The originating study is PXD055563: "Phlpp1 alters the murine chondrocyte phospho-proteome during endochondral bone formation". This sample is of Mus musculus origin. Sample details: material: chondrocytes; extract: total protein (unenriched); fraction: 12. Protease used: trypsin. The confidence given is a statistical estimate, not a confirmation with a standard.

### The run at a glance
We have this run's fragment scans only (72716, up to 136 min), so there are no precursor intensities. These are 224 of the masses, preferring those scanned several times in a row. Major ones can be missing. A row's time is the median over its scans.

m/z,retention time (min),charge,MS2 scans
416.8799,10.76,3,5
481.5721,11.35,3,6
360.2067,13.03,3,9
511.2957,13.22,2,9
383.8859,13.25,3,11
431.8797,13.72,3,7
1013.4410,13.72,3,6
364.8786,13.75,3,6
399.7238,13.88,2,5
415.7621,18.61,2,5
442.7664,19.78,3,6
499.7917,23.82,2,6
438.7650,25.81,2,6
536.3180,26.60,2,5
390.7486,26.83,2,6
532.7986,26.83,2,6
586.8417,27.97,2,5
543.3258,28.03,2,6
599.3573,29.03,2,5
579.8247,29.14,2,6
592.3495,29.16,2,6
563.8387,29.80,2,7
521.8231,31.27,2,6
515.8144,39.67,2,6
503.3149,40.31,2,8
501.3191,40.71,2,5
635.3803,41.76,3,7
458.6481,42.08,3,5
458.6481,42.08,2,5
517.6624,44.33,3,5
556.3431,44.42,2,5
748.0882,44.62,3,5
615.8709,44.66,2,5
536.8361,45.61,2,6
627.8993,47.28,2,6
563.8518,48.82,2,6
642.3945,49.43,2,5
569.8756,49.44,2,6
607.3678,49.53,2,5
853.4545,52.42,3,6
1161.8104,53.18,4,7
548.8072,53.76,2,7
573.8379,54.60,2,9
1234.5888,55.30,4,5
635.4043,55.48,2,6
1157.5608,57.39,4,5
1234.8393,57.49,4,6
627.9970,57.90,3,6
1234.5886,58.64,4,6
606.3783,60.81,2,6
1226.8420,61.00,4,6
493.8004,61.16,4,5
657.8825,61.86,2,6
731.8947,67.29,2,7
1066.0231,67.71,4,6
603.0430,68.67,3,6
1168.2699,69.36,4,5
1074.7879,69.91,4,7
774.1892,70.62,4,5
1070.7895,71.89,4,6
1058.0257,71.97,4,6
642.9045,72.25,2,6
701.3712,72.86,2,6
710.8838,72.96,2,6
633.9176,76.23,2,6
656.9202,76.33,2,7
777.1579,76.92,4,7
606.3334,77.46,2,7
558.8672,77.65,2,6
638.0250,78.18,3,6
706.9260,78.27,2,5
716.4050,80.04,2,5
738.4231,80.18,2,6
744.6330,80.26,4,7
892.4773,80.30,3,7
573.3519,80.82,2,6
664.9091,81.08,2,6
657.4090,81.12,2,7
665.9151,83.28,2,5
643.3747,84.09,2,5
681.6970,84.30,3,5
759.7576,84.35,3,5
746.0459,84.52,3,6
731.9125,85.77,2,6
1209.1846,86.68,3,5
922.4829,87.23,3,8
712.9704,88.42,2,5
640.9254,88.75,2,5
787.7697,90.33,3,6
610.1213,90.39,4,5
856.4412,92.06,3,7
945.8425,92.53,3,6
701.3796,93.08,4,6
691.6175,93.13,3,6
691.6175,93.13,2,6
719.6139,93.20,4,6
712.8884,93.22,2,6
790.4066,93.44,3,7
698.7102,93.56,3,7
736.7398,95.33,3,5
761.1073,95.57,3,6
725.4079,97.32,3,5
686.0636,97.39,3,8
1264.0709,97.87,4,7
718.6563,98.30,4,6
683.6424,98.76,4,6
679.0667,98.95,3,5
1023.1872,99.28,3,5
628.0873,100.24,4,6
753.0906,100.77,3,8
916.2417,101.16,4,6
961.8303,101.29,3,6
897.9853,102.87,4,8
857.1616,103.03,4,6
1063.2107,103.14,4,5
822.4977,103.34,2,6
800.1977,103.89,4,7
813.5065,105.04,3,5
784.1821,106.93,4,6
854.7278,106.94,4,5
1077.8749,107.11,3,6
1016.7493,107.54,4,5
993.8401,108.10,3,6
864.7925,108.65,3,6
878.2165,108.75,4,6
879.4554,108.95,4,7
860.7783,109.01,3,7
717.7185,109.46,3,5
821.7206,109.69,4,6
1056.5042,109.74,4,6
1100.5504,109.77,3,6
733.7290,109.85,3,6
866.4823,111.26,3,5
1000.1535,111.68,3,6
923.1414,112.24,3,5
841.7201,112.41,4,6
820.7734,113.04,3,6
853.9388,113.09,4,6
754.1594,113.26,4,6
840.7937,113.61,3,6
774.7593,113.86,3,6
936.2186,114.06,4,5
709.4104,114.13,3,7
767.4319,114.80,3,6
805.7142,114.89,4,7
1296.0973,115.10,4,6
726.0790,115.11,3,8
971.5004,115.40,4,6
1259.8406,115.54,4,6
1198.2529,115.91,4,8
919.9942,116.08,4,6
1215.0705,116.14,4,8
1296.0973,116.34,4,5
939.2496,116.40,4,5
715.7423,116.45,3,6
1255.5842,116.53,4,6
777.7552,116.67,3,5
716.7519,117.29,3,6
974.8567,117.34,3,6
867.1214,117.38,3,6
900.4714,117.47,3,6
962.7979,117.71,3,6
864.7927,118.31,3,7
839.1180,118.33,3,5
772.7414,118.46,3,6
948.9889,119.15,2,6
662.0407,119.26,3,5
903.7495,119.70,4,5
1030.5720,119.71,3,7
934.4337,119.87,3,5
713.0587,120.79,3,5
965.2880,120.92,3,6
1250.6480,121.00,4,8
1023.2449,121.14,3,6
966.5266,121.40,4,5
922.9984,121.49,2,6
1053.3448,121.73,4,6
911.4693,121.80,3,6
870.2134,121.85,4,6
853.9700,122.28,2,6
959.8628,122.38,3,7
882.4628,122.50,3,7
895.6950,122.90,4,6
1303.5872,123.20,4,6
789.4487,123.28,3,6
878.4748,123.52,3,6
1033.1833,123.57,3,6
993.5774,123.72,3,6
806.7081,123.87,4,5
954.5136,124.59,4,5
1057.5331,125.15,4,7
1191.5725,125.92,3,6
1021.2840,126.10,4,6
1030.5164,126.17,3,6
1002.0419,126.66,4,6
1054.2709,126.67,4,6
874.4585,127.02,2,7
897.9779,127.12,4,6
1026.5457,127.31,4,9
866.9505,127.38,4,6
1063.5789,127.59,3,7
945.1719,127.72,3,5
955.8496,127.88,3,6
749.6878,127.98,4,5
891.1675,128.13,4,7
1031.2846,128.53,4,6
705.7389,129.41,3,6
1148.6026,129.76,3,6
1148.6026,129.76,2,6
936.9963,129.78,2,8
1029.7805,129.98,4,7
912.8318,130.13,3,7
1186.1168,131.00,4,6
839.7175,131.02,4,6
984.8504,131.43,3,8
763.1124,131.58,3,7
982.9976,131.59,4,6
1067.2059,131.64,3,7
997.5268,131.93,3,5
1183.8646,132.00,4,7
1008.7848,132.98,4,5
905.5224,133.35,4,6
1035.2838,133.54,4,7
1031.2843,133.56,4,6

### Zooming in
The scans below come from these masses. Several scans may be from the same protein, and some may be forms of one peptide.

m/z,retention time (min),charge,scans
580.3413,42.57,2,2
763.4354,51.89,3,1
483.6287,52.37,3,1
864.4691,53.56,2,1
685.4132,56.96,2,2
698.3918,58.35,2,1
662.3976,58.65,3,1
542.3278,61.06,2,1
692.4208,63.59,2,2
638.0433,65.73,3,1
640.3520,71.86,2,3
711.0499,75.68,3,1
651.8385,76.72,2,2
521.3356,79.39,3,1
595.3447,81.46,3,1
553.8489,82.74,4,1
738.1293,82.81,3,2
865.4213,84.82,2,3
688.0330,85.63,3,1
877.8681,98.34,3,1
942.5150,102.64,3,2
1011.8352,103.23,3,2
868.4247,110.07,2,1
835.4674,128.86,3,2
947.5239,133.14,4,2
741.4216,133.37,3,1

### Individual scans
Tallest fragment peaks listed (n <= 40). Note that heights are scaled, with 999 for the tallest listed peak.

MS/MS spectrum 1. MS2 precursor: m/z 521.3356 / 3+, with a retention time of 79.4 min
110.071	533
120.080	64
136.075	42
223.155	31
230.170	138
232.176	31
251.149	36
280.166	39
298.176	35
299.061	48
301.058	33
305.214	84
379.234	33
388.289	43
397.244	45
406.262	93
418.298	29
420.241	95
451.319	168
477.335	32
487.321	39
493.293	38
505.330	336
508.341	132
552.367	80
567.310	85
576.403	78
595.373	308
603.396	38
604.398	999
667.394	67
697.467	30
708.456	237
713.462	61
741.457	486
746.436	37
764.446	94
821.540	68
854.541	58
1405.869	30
Interpretation: (+304.21)-TVVHLLSGK(+304.21)
Posterior probability: 0.99
Competing matches: n/a
Marked peaks:
  110.071 imm H
  223.155 internal HL-28
  251.149 internal HL
  305.214 intact tag
  406.262 b1
  451.319 y1
  477.335 a2
  487.321 b2-18
  505.330 b2
  508.341 y2
  576.403 a3
  595.373 y3
  604.398 b3
  708.456 y4
  713.462 a4
  741.457 b4
  821.540 y5
  854.541 b5

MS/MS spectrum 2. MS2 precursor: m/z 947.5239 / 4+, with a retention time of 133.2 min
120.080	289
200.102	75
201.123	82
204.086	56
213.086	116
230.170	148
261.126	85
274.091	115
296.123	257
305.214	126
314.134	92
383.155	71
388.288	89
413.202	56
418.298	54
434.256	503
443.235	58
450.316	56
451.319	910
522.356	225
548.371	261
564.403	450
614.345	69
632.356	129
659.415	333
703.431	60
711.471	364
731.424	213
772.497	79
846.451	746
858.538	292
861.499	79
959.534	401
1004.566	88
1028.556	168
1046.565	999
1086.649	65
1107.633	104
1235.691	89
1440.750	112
Interpretation: (+304.21)-EPTVDISPDTVGTLSLIM(+15.99)LAQAQEVFFLK(+304.21)
Posterior probability: 0.90
Competing matches: n/a
Marked peaks:
  120.080 imm F
  200.102 internal AQ
  201.123 internal TV
  213.086 internal PD
  261.126 internal IM(+15.99)
  296.123 internal PDT-18
  305.214 intact tag
  314.134 internal PDT
  413.202 internal PTVD
  434.256 b1
  451.319 y1
  564.403 y2
  614.345 b3-18
  632.356 b3
  703.431 a4
  711.471 y3
  731.424 b4
  846.451 b5
  858.538 y4
  959.534 b6
  1028.556 b7-18
  1046.565 b7
  1086.649 y6
  1440.750 b11-18

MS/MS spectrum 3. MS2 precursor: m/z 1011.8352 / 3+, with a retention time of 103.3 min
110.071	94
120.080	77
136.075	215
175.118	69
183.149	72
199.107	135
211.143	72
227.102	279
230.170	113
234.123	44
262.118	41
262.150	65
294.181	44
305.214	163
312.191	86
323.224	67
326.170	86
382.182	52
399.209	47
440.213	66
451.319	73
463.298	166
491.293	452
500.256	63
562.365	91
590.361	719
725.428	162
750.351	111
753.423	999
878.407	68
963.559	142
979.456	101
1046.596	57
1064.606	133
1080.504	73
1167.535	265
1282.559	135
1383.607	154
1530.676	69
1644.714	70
Interpretation: (+304.21)-WVYPLTPEVNFTDSTTQSYTHSR
Posterior probability: 0.99
Competing matches: n/a
Marked peaks:
  110.071 imm H
  120.080 imm F
  136.075 imm Y
  175.118 y1
  183.149 internal PL-28
  199.107 internal TP
  211.143 internal PL
  227.102 internal PE
  234.123 internal NF-28
  262.118 internal NF
  262.150 y2
  294.181 internal PLT-18
  305.214 intact tag
  312.191 internal PLT
  326.170 internal PEV
  382.182 y3-17
  399.209 y3
  440.213 internal PEVN
  463.298 a1
  491.293 b1
  500.256 y4
  562.365 a2
  590.361 b2
  725.428 a3
  750.351 y6
  753.423 b3
  878.407 y7
  963.559 b5
  979.456 y8
  1046.596 b6-18
  1064.606 b6
  1080.504 y9
  1167.535 y10
  1282.559 y11
  1383.607 y12
  1530.676 y13
  1644.714 y14

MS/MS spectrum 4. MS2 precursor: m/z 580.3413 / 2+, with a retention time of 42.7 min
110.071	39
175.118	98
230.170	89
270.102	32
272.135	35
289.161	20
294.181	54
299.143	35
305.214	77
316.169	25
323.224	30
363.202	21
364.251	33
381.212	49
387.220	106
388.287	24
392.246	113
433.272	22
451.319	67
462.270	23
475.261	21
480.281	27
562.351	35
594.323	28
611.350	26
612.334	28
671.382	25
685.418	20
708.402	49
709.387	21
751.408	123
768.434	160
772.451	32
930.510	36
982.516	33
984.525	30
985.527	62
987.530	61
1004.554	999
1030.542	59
Interpretation: (+304.21)-SPPVSVNR
Posterior probability: 0.99
Competing matches: n/a
Marked peaks:
  175.118 y1
  272.135 y2-17
  289.161 y2
  294.181 internal PPV
  305.214 intact tag
  364.251 a1
  381.212 internal PPVS
  392.246 b1
  475.261 y4
  480.281 internal PPVSV
  594.323 internal PPVSVN
  671.382 y6
  685.418 b4
  751.408 y7-17
  768.434 y7
  772.451 b5

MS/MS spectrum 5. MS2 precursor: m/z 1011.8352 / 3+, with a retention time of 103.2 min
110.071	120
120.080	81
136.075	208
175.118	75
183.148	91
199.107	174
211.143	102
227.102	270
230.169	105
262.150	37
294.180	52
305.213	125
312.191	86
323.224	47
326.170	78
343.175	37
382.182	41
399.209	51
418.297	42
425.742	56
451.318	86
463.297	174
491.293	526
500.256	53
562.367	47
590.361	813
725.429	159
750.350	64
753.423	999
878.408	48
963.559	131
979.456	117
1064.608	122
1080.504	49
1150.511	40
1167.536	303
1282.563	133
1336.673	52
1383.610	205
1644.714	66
The same precursor as scan 3 and at about the same time. The peaks in common include that scan's y6, y7, y8, y9, y10, y11, y12 and y14.
Interpretation: (+304.21)-WVYPLTPEVNFTDSTTQSYTHSR
Posterior probability: 0.99
Competing matches: n/a
Marked peaks:
  110.071 imm H
  120.080 imm F
  136.075 imm Y
  175.118 y1
  183.148 internal PL-28
  199.107 internal TP
  211.143 internal PL
  227.102 internal PE
  262.150 y2
  294.180 internal PLT-18
  305.213 intact tag
  312.191 internal PLT
  326.170 internal PEV
  382.182 y3-17
  399.209 y3
  463.297 a1
  491.293 b1
  500.256 y4
  562.367 a2
  590.361 b2
  725.429 a3
  750.350 y6
  753.423 b3
  878.408 y7
  963.559 b5
  979.456 y8
  1064.608 b6
  1080.504 y9
  1150.511 y10-17
  1167.536 y10
  1282.563 y11
  1383.610 y12
  1644.714 y14

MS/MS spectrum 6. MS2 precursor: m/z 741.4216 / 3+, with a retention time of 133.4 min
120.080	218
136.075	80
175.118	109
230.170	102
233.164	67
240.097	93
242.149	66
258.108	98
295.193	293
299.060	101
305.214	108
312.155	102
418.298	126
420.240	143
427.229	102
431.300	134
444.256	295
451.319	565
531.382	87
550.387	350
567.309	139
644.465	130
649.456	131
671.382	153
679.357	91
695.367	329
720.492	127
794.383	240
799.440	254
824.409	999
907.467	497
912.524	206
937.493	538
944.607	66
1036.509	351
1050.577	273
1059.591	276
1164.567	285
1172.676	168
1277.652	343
Interpretation: (+304.21)-DFQELLLFLQNLPTAR
Posterior probability: 0.99
Competing matches: n/a
Marked peaks:
  120.080 imm F
  175.118 y1
  240.097 internal QE-18
  242.149 internal LQ
  258.108 internal QE
  305.214 intact tag
  420.240 b1
  427.229 y4-17
  444.256 y4
  567.309 b2
  671.382 y6
  695.367 b3
  799.440 y7
  824.409 b4
  912.524 y8
  937.493 b5
  1050.577 b6
  1059.591 y9
  1172.676 y10

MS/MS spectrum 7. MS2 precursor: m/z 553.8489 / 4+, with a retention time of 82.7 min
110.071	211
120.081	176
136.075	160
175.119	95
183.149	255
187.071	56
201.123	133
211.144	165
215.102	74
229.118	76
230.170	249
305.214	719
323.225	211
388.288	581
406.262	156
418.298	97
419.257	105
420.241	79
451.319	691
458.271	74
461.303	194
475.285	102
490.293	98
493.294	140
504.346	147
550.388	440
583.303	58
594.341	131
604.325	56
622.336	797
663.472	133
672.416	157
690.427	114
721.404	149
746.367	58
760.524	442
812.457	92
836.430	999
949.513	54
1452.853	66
Interpretation: (+304.21)-TSEVDLAK(+304.21)PLVK(+304.21)
Posterior probability: 0.99
Competing matches: n/a
Marked peaks:
  183.149 internal PL-28
  201.123 internal EV-28
  211.144 internal PL
  215.102 internal VD
  229.118 internal EV
  305.214 intact tag
  406.262 b1
  451.319 y1
  475.285 b2-18
  493.294 b2
  504.346 internal AK(+304.21)
  550.388 y2
  594.341 a3
  604.325 b3-18
  622.336 b3
  663.472 y3
  721.404 b4
  760.524 y4
  836.430 b5
  949.513 b6
  1452.853 b8

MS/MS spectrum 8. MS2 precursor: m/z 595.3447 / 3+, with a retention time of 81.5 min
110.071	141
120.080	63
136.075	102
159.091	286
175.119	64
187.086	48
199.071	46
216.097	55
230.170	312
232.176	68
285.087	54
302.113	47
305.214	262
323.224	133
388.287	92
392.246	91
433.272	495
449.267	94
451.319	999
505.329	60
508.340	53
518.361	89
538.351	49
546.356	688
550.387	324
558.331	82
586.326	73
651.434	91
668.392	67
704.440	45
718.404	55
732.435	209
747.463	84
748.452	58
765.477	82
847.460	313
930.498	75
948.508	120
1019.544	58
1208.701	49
Interpretation: (+304.21)-QLWDTANTVK(+304.21)
Posterior probability: 0.99
Competing matches: n/a
Marked peaks:
  159.091 imm W
  216.097 internal NT
  302.113 internal WD
  305.214 intact tag
  433.272 b1
  451.319 y1
  518.361 a2
  546.356 b2
  550.387 y2
  651.434 y3
  704.440 a3
  732.435 b3
  747.463 y4-18
  748.452 y4-17
  765.477 y4
  847.460 b4
  930.498 b5-18
  948.508 b5
  1019.544 b6

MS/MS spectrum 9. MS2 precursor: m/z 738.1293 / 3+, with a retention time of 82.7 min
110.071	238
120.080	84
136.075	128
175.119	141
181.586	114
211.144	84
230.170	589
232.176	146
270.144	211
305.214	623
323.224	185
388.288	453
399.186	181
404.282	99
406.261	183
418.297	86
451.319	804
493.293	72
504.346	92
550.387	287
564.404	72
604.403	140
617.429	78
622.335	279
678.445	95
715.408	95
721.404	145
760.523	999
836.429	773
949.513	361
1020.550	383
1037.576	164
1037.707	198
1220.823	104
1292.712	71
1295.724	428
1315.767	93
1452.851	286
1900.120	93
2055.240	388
Same neutral mass as scan 7, at another charge and at about the same time. Recurring here: that scan's b3, b4, b5, b6, b8, y1, y2 and y4.
Interpretation: (+304.21)-TSEVDLAK(+304.21)PLVK(+304.21)
Posterior probability: 0.99
Competing matches: n/a
Marked peaks:
  211.144 internal PL
  305.214 intact tag
  406.261 b1
  451.319 y1
  493.293 b2
  504.346 internal AK(+304.21)
  550.387 y2
  617.429 internal LAK(+304.21)
  622.335 b3
  721.404 b4
  760.523 y4
  836.429 b5
  949.513 b6
  1020.550 b7
  1452.851 b8

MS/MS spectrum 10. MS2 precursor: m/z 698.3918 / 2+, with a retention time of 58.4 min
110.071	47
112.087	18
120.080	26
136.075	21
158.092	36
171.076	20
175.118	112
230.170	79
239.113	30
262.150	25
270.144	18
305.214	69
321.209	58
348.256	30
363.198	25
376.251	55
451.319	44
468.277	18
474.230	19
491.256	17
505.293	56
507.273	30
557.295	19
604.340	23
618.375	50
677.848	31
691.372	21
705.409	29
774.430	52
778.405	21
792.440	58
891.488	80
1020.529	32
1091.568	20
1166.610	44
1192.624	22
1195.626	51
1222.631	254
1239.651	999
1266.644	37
Interpretation: (+304.21)-AELSSLQTSR
Posterior probability: 0.99
Competing matches: n/a
Marked peaks:
  112.087 imm R-17
  158.092 y1-17
  175.118 y1
  262.150 y2
  305.214 intact tag
  348.256 a1
  363.198 y3
  376.251 b1
  474.230 y4-17
  491.256 y4
  505.293 b2
  604.340 y5
  618.375 b3
  691.372 y6
  705.409 b4
  774.430 b5-18
  778.405 y7
  792.440 b5
  891.488 y8
  1020.529 y9

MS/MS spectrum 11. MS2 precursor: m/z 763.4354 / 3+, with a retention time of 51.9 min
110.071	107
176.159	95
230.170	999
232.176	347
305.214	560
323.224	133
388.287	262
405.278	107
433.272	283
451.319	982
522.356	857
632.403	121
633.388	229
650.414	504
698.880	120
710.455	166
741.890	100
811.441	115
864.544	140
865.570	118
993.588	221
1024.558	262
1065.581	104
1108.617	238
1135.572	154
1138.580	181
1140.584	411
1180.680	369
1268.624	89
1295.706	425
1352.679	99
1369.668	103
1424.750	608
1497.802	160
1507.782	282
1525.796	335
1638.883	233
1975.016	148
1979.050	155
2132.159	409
Interpretation: (+304.21)-QK(+304.21)AEDDETLQAK(+304.21)
Posterior probability: 0.99
Competing matches: n/a
Marked peaks:
  305.214 intact tag
  405.278 a1
  433.272 b1
  451.319 y1
  522.356 y2
  632.403 y3-18
  633.388 y3-17
  650.414 y3
  864.544 y5
  865.570 b2
  993.588 y6
  1108.617 y7
  1180.680 b5
  1295.706 b6
  1352.679 y9
  1424.750 b7
  1497.802 a8
  1507.782 b8-18
  1525.796 b8
  1638.883 b9

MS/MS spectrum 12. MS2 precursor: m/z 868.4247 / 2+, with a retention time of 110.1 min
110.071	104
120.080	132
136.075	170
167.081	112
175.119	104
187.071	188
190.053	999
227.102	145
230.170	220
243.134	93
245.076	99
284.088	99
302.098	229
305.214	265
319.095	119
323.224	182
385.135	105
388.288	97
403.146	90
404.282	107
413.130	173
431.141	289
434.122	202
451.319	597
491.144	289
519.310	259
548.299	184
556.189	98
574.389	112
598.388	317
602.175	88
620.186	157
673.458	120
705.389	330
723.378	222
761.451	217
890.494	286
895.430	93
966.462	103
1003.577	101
Interpretation: (+42.01)-M(+15.99)EDGELIEYFK(+304.21)
Posterior probability: 0.99
Competing matches: n/a
Marked peaks:
  120.080 imm F
  136.075 imm Y
  187.071 internal GE
  190.053 b1
  243.134 internal EL
  245.076 internal ED
  284.088 internal EDG-18
  302.098 internal EDG
  305.214 intact tag
  319.095 b2
  431.141 internal EDGE
  434.122 b3
  451.319 y1
  491.144 b4
  556.189 b5-64
  598.388 y2
  602.175 b5-18
  620.186 b5
  761.451 y3
  890.494 y4
  1003.577 y5

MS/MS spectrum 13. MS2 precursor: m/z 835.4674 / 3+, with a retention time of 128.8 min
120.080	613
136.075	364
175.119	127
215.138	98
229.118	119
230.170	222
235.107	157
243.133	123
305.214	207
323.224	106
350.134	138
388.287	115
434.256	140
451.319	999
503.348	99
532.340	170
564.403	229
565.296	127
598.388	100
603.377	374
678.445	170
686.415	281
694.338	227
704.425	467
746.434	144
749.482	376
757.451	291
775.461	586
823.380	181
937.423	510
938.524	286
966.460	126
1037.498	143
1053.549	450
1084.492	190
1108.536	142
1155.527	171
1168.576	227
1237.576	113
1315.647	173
Interpretation: (+304.21)-NLATAYDN(+0.98)FVELVANLK(+304.21)
Posterior probability: 0.99
Competing matches: n/a
Marked peaks:
  120.080 imm F
  136.075 imm Y
  215.138 internal EL-28
  229.118 internal VE
  235.107 internal AY
  243.133 internal EL
  305.214 intact tag
  350.134 internal AYD
  451.319 y1
  532.340 b2
  564.403 y2
  603.377 b3
  678.445 y3
  686.415 b4-18
  704.425 b4
  749.482 y4
  757.451 b5-18
  775.461 b5
  938.524 b6
  1053.549 b7
  1168.576 b8
  1315.647 b9

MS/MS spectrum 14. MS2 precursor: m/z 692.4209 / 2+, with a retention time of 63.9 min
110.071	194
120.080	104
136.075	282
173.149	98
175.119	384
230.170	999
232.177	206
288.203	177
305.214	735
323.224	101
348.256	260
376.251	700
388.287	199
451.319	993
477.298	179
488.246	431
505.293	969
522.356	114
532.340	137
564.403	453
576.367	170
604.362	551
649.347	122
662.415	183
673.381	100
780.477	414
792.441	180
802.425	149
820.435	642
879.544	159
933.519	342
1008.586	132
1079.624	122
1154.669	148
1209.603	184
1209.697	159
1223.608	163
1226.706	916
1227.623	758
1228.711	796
Interpretation: (+304.21)-AEVSELK(+304.21)
Posterior probability: 0.95
Competing matches: n/a
Marked peaks:
  305.214 intact tag
  348.256 a1
  376.251 b1
  451.319 y1
  477.298 a2
  505.293 b2
  564.403 y2
  576.367 a3
  604.362 b3
  673.381 b4-18
  780.477 y4
  792.441 a5
  802.425 b5-18
  820.435 b5
  879.544 y5
  933.519 b6
  1008.586 y6

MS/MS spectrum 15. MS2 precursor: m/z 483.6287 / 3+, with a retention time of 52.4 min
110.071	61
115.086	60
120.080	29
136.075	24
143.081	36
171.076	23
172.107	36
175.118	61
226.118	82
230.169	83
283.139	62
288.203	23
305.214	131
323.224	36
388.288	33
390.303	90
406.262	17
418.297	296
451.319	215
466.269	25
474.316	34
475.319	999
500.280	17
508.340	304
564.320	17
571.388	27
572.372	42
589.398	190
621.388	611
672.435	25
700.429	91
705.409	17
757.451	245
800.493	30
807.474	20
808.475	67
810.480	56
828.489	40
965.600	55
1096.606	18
Interpretation: (+304.21)-LGPQGAP(+15.99)GK(+304.21)
Posterior probability: 0.45
Competing matches: (+304.21)-IGPQGAP(+15.99)GK(+304.21) (prob. 0.45)
These differ only by I and L, which have the same mass.
Marked peaks (top candidate):
  143.081 internal P(+15.99)G-28
  171.076 internal P(+15.99)G
  226.118 internal PQ
  283.139 internal GPQ
  305.214 intact tag
  390.303 a1
  418.297 b1
  451.319 y1
  475.319 b2
  508.340 y2
  572.372 b3
  621.388 y3
  672.435 a4
  700.429 b4
  757.451 b5
  800.493 a6
  810.480 b6-18
  828.489 b6

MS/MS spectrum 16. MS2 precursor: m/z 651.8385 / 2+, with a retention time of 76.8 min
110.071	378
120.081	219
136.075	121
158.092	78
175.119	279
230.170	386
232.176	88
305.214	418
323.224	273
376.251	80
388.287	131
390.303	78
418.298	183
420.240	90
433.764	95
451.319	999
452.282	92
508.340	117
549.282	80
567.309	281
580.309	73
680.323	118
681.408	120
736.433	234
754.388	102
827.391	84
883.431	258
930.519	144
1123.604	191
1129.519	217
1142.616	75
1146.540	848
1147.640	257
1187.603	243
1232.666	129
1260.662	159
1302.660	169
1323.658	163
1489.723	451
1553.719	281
Interpretation: (+304.21)-DEMFTLSR
Posterior probability: 0.90
Competing matches: n/a
Marked peaks:
  120.081 imm F
  158.092 y1-17
  175.119 y1
  305.214 intact tag
  420.240 b1
  549.282 b2
  680.323 b3
  754.388 y6
  827.391 b4
  883.431 y7
  1302.660 precursor

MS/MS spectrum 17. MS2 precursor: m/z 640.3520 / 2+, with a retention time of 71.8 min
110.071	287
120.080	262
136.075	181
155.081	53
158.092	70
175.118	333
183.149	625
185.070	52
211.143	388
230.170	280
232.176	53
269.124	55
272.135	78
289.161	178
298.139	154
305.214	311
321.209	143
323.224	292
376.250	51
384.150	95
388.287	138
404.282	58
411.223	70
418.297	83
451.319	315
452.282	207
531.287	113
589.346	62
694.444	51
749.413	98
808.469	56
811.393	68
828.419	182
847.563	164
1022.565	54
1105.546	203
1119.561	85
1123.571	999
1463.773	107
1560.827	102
Interpretation: (+304.21)-FPAELENR
Posterior probability: 0.98
Competing matches: n/a
Marked peaks:
  120.080 imm F
  158.092 y1-17
  175.118 y1
  272.135 y2-17
  289.161 y2
  298.139 internal PAE
  305.214 intact tag
  411.223 internal PAEL
  452.282 b1
  531.287 y4
  749.413 b4
  811.393 y7-17
  828.419 y7

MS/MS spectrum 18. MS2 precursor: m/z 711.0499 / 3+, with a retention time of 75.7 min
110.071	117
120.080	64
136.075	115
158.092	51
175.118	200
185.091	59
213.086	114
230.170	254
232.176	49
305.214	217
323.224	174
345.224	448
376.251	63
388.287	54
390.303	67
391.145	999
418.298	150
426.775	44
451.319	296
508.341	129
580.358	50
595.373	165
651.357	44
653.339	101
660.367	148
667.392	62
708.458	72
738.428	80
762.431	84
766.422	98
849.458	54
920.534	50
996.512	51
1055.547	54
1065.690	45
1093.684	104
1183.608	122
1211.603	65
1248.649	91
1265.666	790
Interpretation: RFSVYITESQPDLSGK(+304.21)
Posterior probability: 0.99
Competing matches: n/a
Marked peaks:
  120.080 imm F
  136.075 imm Y
  305.214 intact tag
  451.319 y1
  508.341 y2
  595.373 y3
  653.339 b5
  708.458 y4
  738.428 a6
  766.422 b6
  849.458 b7-18
  920.534 y6
  996.512 b8
  1183.608 a10
  1211.603 b10

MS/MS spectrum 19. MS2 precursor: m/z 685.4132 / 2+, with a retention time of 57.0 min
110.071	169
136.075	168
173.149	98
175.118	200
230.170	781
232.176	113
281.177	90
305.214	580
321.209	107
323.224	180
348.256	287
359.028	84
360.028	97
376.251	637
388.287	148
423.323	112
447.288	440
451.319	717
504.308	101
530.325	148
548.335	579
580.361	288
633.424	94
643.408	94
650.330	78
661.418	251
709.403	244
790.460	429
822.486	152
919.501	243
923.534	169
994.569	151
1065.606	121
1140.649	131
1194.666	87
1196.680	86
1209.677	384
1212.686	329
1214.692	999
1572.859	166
Interpretation: (+304.21)-AATLEEK(+304.21)
Posterior probability: 0.99
Competing matches: n/a
Marked peaks:
  305.214 intact tag
  348.256 a1
  376.251 b1
  447.288 b2
  451.319 y1
  530.325 b3-18
  548.335 b3
  580.361 y2
  633.424 a4
  643.408 b4-18
  661.418 b4
  709.403 y3
  790.460 b5
  822.486 y4
  919.501 b6
  923.534 y5
  994.569 y6

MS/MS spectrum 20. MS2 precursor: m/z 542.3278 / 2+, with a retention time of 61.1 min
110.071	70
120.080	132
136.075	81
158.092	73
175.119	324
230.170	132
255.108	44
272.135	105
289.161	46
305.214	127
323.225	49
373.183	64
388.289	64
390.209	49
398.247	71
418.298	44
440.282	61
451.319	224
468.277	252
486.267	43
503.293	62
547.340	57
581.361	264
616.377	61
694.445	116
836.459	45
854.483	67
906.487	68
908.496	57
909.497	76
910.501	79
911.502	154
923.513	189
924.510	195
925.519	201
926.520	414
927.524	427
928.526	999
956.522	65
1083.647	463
Interpretation: (+304.21)-LYITGGR
Posterior probability: 0.75
Competing matches: other (prob. 0.25)
Marked peaks:
  136.075 imm Y
  158.092 y1-17
  175.119 y1
  272.135 y3-17
  289.161 y3
  305.214 intact tag
  373.183 y4-17
  390.209 y4
  418.298 b1
  486.267 y5-17
  503.293 y5
  581.361 b2
  694.445 b3
  1083.647 precursor

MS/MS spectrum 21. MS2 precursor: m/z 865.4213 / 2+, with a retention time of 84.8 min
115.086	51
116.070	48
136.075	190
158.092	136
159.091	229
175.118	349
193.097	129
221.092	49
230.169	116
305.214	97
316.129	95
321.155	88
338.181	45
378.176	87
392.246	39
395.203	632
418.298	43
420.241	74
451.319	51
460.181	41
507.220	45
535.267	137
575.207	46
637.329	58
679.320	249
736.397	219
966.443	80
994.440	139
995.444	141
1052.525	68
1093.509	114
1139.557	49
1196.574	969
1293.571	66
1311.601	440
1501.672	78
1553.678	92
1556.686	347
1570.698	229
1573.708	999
Interpretation: (+304.21)-DDGSWEVIEGYR
Posterior probability: 0.99
Competing matches: n/a
Marked peaks:
  136.075 imm Y
  158.092 y1-17
  159.091 imm W
  175.118 y1
  193.097 internal GY-28
  221.092 internal GY
  305.214 intact tag
  316.129 internal WE
  321.155 y2-17
  338.181 y2
  378.176 y3-17
  392.246 a1
  395.203 y3
  420.241 b1
  460.181 internal GSWE
  507.220 y4-17
  535.267 b2
  637.329 y5
  679.320 b4
  736.397 y6
  966.443 a6
  994.440 b6
  995.444 b6 M+1
  1093.509 b7
  1293.571 y11-17

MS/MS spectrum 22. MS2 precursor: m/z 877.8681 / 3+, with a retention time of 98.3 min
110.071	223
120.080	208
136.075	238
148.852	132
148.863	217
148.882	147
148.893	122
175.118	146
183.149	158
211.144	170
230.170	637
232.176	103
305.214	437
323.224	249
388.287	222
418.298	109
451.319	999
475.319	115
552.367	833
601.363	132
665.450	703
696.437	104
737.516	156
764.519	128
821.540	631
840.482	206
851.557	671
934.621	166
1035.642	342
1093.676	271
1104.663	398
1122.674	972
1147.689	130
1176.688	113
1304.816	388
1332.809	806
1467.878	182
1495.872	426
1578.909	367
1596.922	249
Interpretation: (+304.21)-K(+304.21)NPSSPLYTTLGVITK(+304.21)
Posterior probability: 0.99
Competing matches: n/a
Marked peaks:
  136.075 imm Y
  183.149 internal PL-28
  211.144 internal PL
  305.214 intact tag
  451.319 y1
  552.367 y2
  601.363 b6-18^2
  665.450 y3
  737.516 b1
  764.519 y4
  821.540 y5
  840.482 b10-18^2
  851.557 b2
  934.621 y6
  1035.642 b4
  1104.663 b5-18
  1122.674 b5
  1304.816 a7
  1332.809 b7
  1467.878 a8
  1495.872 b8
  1578.909 b9-18
  1596.922 b9

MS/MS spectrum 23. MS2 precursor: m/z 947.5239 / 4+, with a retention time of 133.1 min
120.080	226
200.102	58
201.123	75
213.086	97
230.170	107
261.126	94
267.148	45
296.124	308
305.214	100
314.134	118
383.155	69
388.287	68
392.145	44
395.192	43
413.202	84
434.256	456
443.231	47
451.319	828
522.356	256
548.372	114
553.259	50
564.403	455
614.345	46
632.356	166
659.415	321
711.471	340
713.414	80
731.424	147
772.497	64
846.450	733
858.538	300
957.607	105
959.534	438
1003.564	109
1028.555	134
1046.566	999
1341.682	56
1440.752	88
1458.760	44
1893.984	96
The same precursor as scan 2 and at about the same time. The peaks in common include that scan's b4, b5, b6, b7, y1, y2, y3 and y4.
Interpretation: (+304.21)-EPTVDISPDTVGTLSLIM(+15.99)LAQAQEVFFLK(+304.21)
Posterior probability: 0.90
Competing matches: n/a
Marked peaks:
  120.080 imm F
  200.102 internal AQ
  201.123 internal TV
  213.086 internal PD
  261.126 internal IM(+15.99)
  296.124 internal PDT-18
  305.214 intact tag
  314.134 internal PDT
  413.202 internal PTVD
  434.256 b1
  451.319 y1
  564.403 y2
  614.345 b3-18
  632.356 b3
  711.471 y3
  713.414 b4-18
  731.424 b4
  846.450 b5
  858.538 y4
  957.607 y5
  959.534 b6
  1028.555 b7-18
  1046.566 b7
  1341.682 b10-18
  1440.752 b11-18
  1458.760 b11

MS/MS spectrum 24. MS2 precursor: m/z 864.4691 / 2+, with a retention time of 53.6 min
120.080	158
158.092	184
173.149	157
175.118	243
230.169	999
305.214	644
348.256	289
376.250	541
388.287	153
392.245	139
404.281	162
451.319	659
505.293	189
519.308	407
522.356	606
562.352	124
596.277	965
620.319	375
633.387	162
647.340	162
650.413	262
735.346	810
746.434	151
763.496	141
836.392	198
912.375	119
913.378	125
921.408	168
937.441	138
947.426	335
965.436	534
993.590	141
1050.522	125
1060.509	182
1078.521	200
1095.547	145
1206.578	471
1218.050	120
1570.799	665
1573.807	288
Against scan 11, this peptide measures about 560.36 Da lighter. Shared peaks include that scan's y1, y2, y3 and y6. Moved by the same mass: scan 11's b5 to 620.319 (b3 here), b6 to 735.346 (b4 here), b8 to 965.436 (b6 here), b9 to 1078.521 (b7 here).
Interpretation: (+304.21)-AEDDETLQAK(+304.21)
Posterior probability: 0.99
Competing matches: n/a
Marked peaks:
  305.214 intact tag
  348.256 a1
  376.250 b1
  451.319 y1
  505.293 b2
  522.356 y2
  620.319 b3
  633.387 y3-17
  650.413 y3
  735.346 b4
  763.496 y4
  937.441 a6
  947.426 b6-18
  965.436 b6
  993.590 y6
  1050.522 a7
  1060.509 b7-18
  1078.521 b7
  1206.578 b8

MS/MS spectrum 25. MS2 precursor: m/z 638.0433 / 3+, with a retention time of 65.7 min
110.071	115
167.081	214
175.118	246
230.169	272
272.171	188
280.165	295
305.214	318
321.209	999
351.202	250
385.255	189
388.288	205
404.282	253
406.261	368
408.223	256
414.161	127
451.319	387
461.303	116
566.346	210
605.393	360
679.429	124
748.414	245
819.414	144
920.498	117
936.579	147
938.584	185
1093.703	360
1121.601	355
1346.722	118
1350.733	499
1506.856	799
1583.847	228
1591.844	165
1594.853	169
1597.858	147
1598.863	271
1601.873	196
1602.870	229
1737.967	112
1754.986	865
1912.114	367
Interpretation: (+304.21)-TPSNDLYK(+304.21)PLR
Posterior probability: 0.90
Competing matches: n/a
Marked peaks:
  175.118 y1
  305.214 intact tag
  385.255 y3
  406.261 b1
  819.414 b5
  1093.703 y6
  1506.856 y10
  1912.114 precursor

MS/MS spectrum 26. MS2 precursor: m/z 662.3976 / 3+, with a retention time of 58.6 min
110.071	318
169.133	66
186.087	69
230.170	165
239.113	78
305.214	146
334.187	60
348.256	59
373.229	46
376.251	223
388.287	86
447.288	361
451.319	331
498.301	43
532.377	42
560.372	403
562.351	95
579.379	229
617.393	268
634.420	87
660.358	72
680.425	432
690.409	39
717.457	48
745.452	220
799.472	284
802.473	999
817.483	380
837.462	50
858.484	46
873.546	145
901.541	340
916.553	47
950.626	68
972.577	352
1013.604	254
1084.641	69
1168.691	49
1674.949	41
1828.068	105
Interpretation: (+304.21)-AALGQGVAPVHTQK(+304.21)
Posterior probability: 0.99
Competing matches: n/a
Marked peaks:
  110.071 imm H
  186.087 internal GQ
  239.113 internal HT
  305.214 intact tag
  334.187 internal PVH
  348.256 a1
  376.251 b1
  447.288 b2
  451.319 y1
  498.301 y6-18^2
  532.377 a3
  560.372 b3
  562.351 y2-17
  579.379 y2
  617.393 b4
  680.425 y3
  717.457 a5
  745.452 b5
  799.472 y4-18
  802.473 b6
  817.483 y4
  873.546 a7
  901.541 b7
  916.553 y5
  972.577 b8
  1013.604 y6
  1084.641 y7
  1168.691 b10

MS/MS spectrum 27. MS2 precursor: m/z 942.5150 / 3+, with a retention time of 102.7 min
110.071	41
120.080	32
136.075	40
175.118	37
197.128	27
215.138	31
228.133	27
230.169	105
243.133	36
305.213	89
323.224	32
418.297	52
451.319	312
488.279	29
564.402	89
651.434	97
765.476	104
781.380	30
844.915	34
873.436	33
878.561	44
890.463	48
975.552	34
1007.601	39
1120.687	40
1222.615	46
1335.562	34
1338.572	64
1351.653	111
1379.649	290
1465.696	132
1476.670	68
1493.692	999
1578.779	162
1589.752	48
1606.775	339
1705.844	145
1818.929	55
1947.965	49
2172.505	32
Interpretation: (+304.21)-GREENISC(+57.02)ENLVLEINSLK(+304.21)
Posterior probability: 0.99
Competing matches: n/a
Marked peaks:
  215.138 internal LE-28
  228.133 internal NI
  243.133 internal LE
  305.213 intact tag
  451.319 y1
  564.402 y2
  651.434 y3
  765.476 y4
  844.915 b12-17^2
  873.436 b5-17
  878.561 y5
  890.463 b5
  1007.601 y6
  1120.687 y7
  1351.653 a9
  1379.649 b9
  1465.696 a10
  1476.670 b10-17
  1493.692 b10
  1578.779 a11
  1589.752 b11-17
  1606.775 b11
  1705.844 b12
  1818.929 b13
  1947.965 b14

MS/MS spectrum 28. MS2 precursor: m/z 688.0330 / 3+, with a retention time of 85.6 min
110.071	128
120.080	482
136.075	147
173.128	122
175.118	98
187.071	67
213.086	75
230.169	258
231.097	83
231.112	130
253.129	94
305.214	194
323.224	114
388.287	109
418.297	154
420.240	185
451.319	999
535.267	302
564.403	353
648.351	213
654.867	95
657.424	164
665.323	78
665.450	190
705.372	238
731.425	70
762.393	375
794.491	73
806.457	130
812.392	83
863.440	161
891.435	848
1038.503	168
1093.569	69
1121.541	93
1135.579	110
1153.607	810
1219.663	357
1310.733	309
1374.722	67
Interpretation: (+304.21)-DDLGGEFTEETIK(+304.21)
Posterior probability: 0.99
Competing matches: n/a
Marked peaks:
  120.080 imm F
  187.071 internal GE
  213.086 internal TE-18
  231.097 internal TE
  305.214 intact tag
  420.240 b1
  451.319 y1
  535.267 b2
  564.403 y2
  648.351 b3
  665.450 y3
  705.372 b4
  762.393 b5
  794.491 y4
  863.440 a6
  891.435 b6
  1038.503 b7
  1121.541 b8-18

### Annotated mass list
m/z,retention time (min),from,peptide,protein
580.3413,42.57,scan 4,(+304.21)-SPPVSVNR,Tcof1
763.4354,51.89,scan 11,(+304.21)-QK(+304.21)AEDDETLQAK(+304.21),Tcof1
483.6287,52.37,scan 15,(+304.21)-LGPQGAP(+15.99)GK(+304.21) (I or L uncertain),Col5a1 (or a close relative)
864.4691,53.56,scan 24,(+304.21)-AEDDETLQAK(+304.21),Tcof1
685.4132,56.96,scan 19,(+304.21)-AATLEEK(+304.21),Myh14
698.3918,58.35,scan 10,(+304.21)-AELSSLQTSR,Myh14
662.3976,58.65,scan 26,(+304.21)-AALGQGVAPVHTQK(+304.21),Tcof1
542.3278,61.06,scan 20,(+304.21)-LYITGGR (uncertain),-
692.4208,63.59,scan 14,(+304.21)-AEVSELK(+304.21),Myh14 (or a close relative)
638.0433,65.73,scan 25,(+304.21)-TPSNDLYK(+304.21)PLR,Pdcd6ip
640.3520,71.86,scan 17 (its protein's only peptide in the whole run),(+304.21)-FPAELENR,Golga7 (rests on one peptide)
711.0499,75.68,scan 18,RFSVYITESQPDLSGK(+304.21),Eif2b1
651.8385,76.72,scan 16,(+304.21)-DEMFTLSR,Myh14
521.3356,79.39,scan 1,(+304.21)-TVVHLLSGK(+304.21),Tcof1
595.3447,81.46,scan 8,(+304.21)-QLWDTANTVK(+304.21),Gys1
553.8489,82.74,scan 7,(+304.21)-TSEVDLAK(+304.21)PLVK(+304.21),Pdcd6ip
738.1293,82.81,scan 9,(+304.21)-TSEVDLAK(+304.21)PLVK(+304.21),Pdcd6ip
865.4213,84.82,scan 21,(+304.21)-DDGSWEVIEGYR,Glud1
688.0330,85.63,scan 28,(+304.21)-DDLGGEFTEETIK(+304.21),Col5a1
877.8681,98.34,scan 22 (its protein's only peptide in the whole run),(+304.21)-K(+304.21)NPSSPLYTTLGVITK(+304.21),Nsa2 (rests on one peptide)
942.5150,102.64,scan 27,(+304.21)-GREENISC(+57.02)ENLVLEINSLK(+304.21),Eif2b5
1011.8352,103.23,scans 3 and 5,(+304.21)-WVYPLTPEVNFTDSTTQSYTHSR,Eif2b5
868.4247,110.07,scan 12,(+42.01)-M(+15.99)EDGELIEYFK(+304.21),Eif2b1
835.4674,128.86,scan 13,(+304.21)-NLATAYDN(+0.98)FVELVANLK(+304.21),Pdcd6ip
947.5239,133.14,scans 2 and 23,(+304.21)-EPTVDISPDTVGTLSLIM(+15.99)LAQAQEVFFLK(+304.21),Pdcd6ip
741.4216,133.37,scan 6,(+304.21)-DFQELLLFLQNLPTAR,Tbc1d22a

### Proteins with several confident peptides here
- Scans 1, 4, 11, 24 and 26: 5 peptides of Treacle protein (Tcof1, O08784). These scans cover residues 63-74, 145-153, 636-649 and 843-850 of its 1320 residues.
- Scans 2, 7, 9, 13, 23 and 25: 4 peptides of Programmed cell death 6-interacting protein (Pdcd6ip, Q9WU78). These scans cover residues 12-23, 174-202, 479-489 and 655-671 of its 869 residues.
- Scans 3, 5 and 27: 2 peptides of Translation initiation factor eIF2B subunit epsilon (Eif2b5, Q8CHW4). These scans cover residues 313-335 and 560-578 of its 717 residues.
- Scans 10, 14, 16 and 19: 4 peptides of Myosin-14 (Myh14, Q6URW6). These scans cover residues 1252-1268, 1690-1697 and 1746-1752 of its 2000 residues. 1 of the peptides could also come from a close relative.
- Scans 12 and 18: 2 peptides of Translation initiation factor eIF2B subunit alpha (Eif2b1, Q99LC8). These scans cover residues 1-11 and 147-162 of its 305 residues.
- Scans 15 and 28: 2 peptides of Collagen alpha-1(V) chain (Col5a1, O88207). These scans cover residues 394-406 and 1425-1433 of its 1838 residues. 1 of the peptides could also come from a close relative.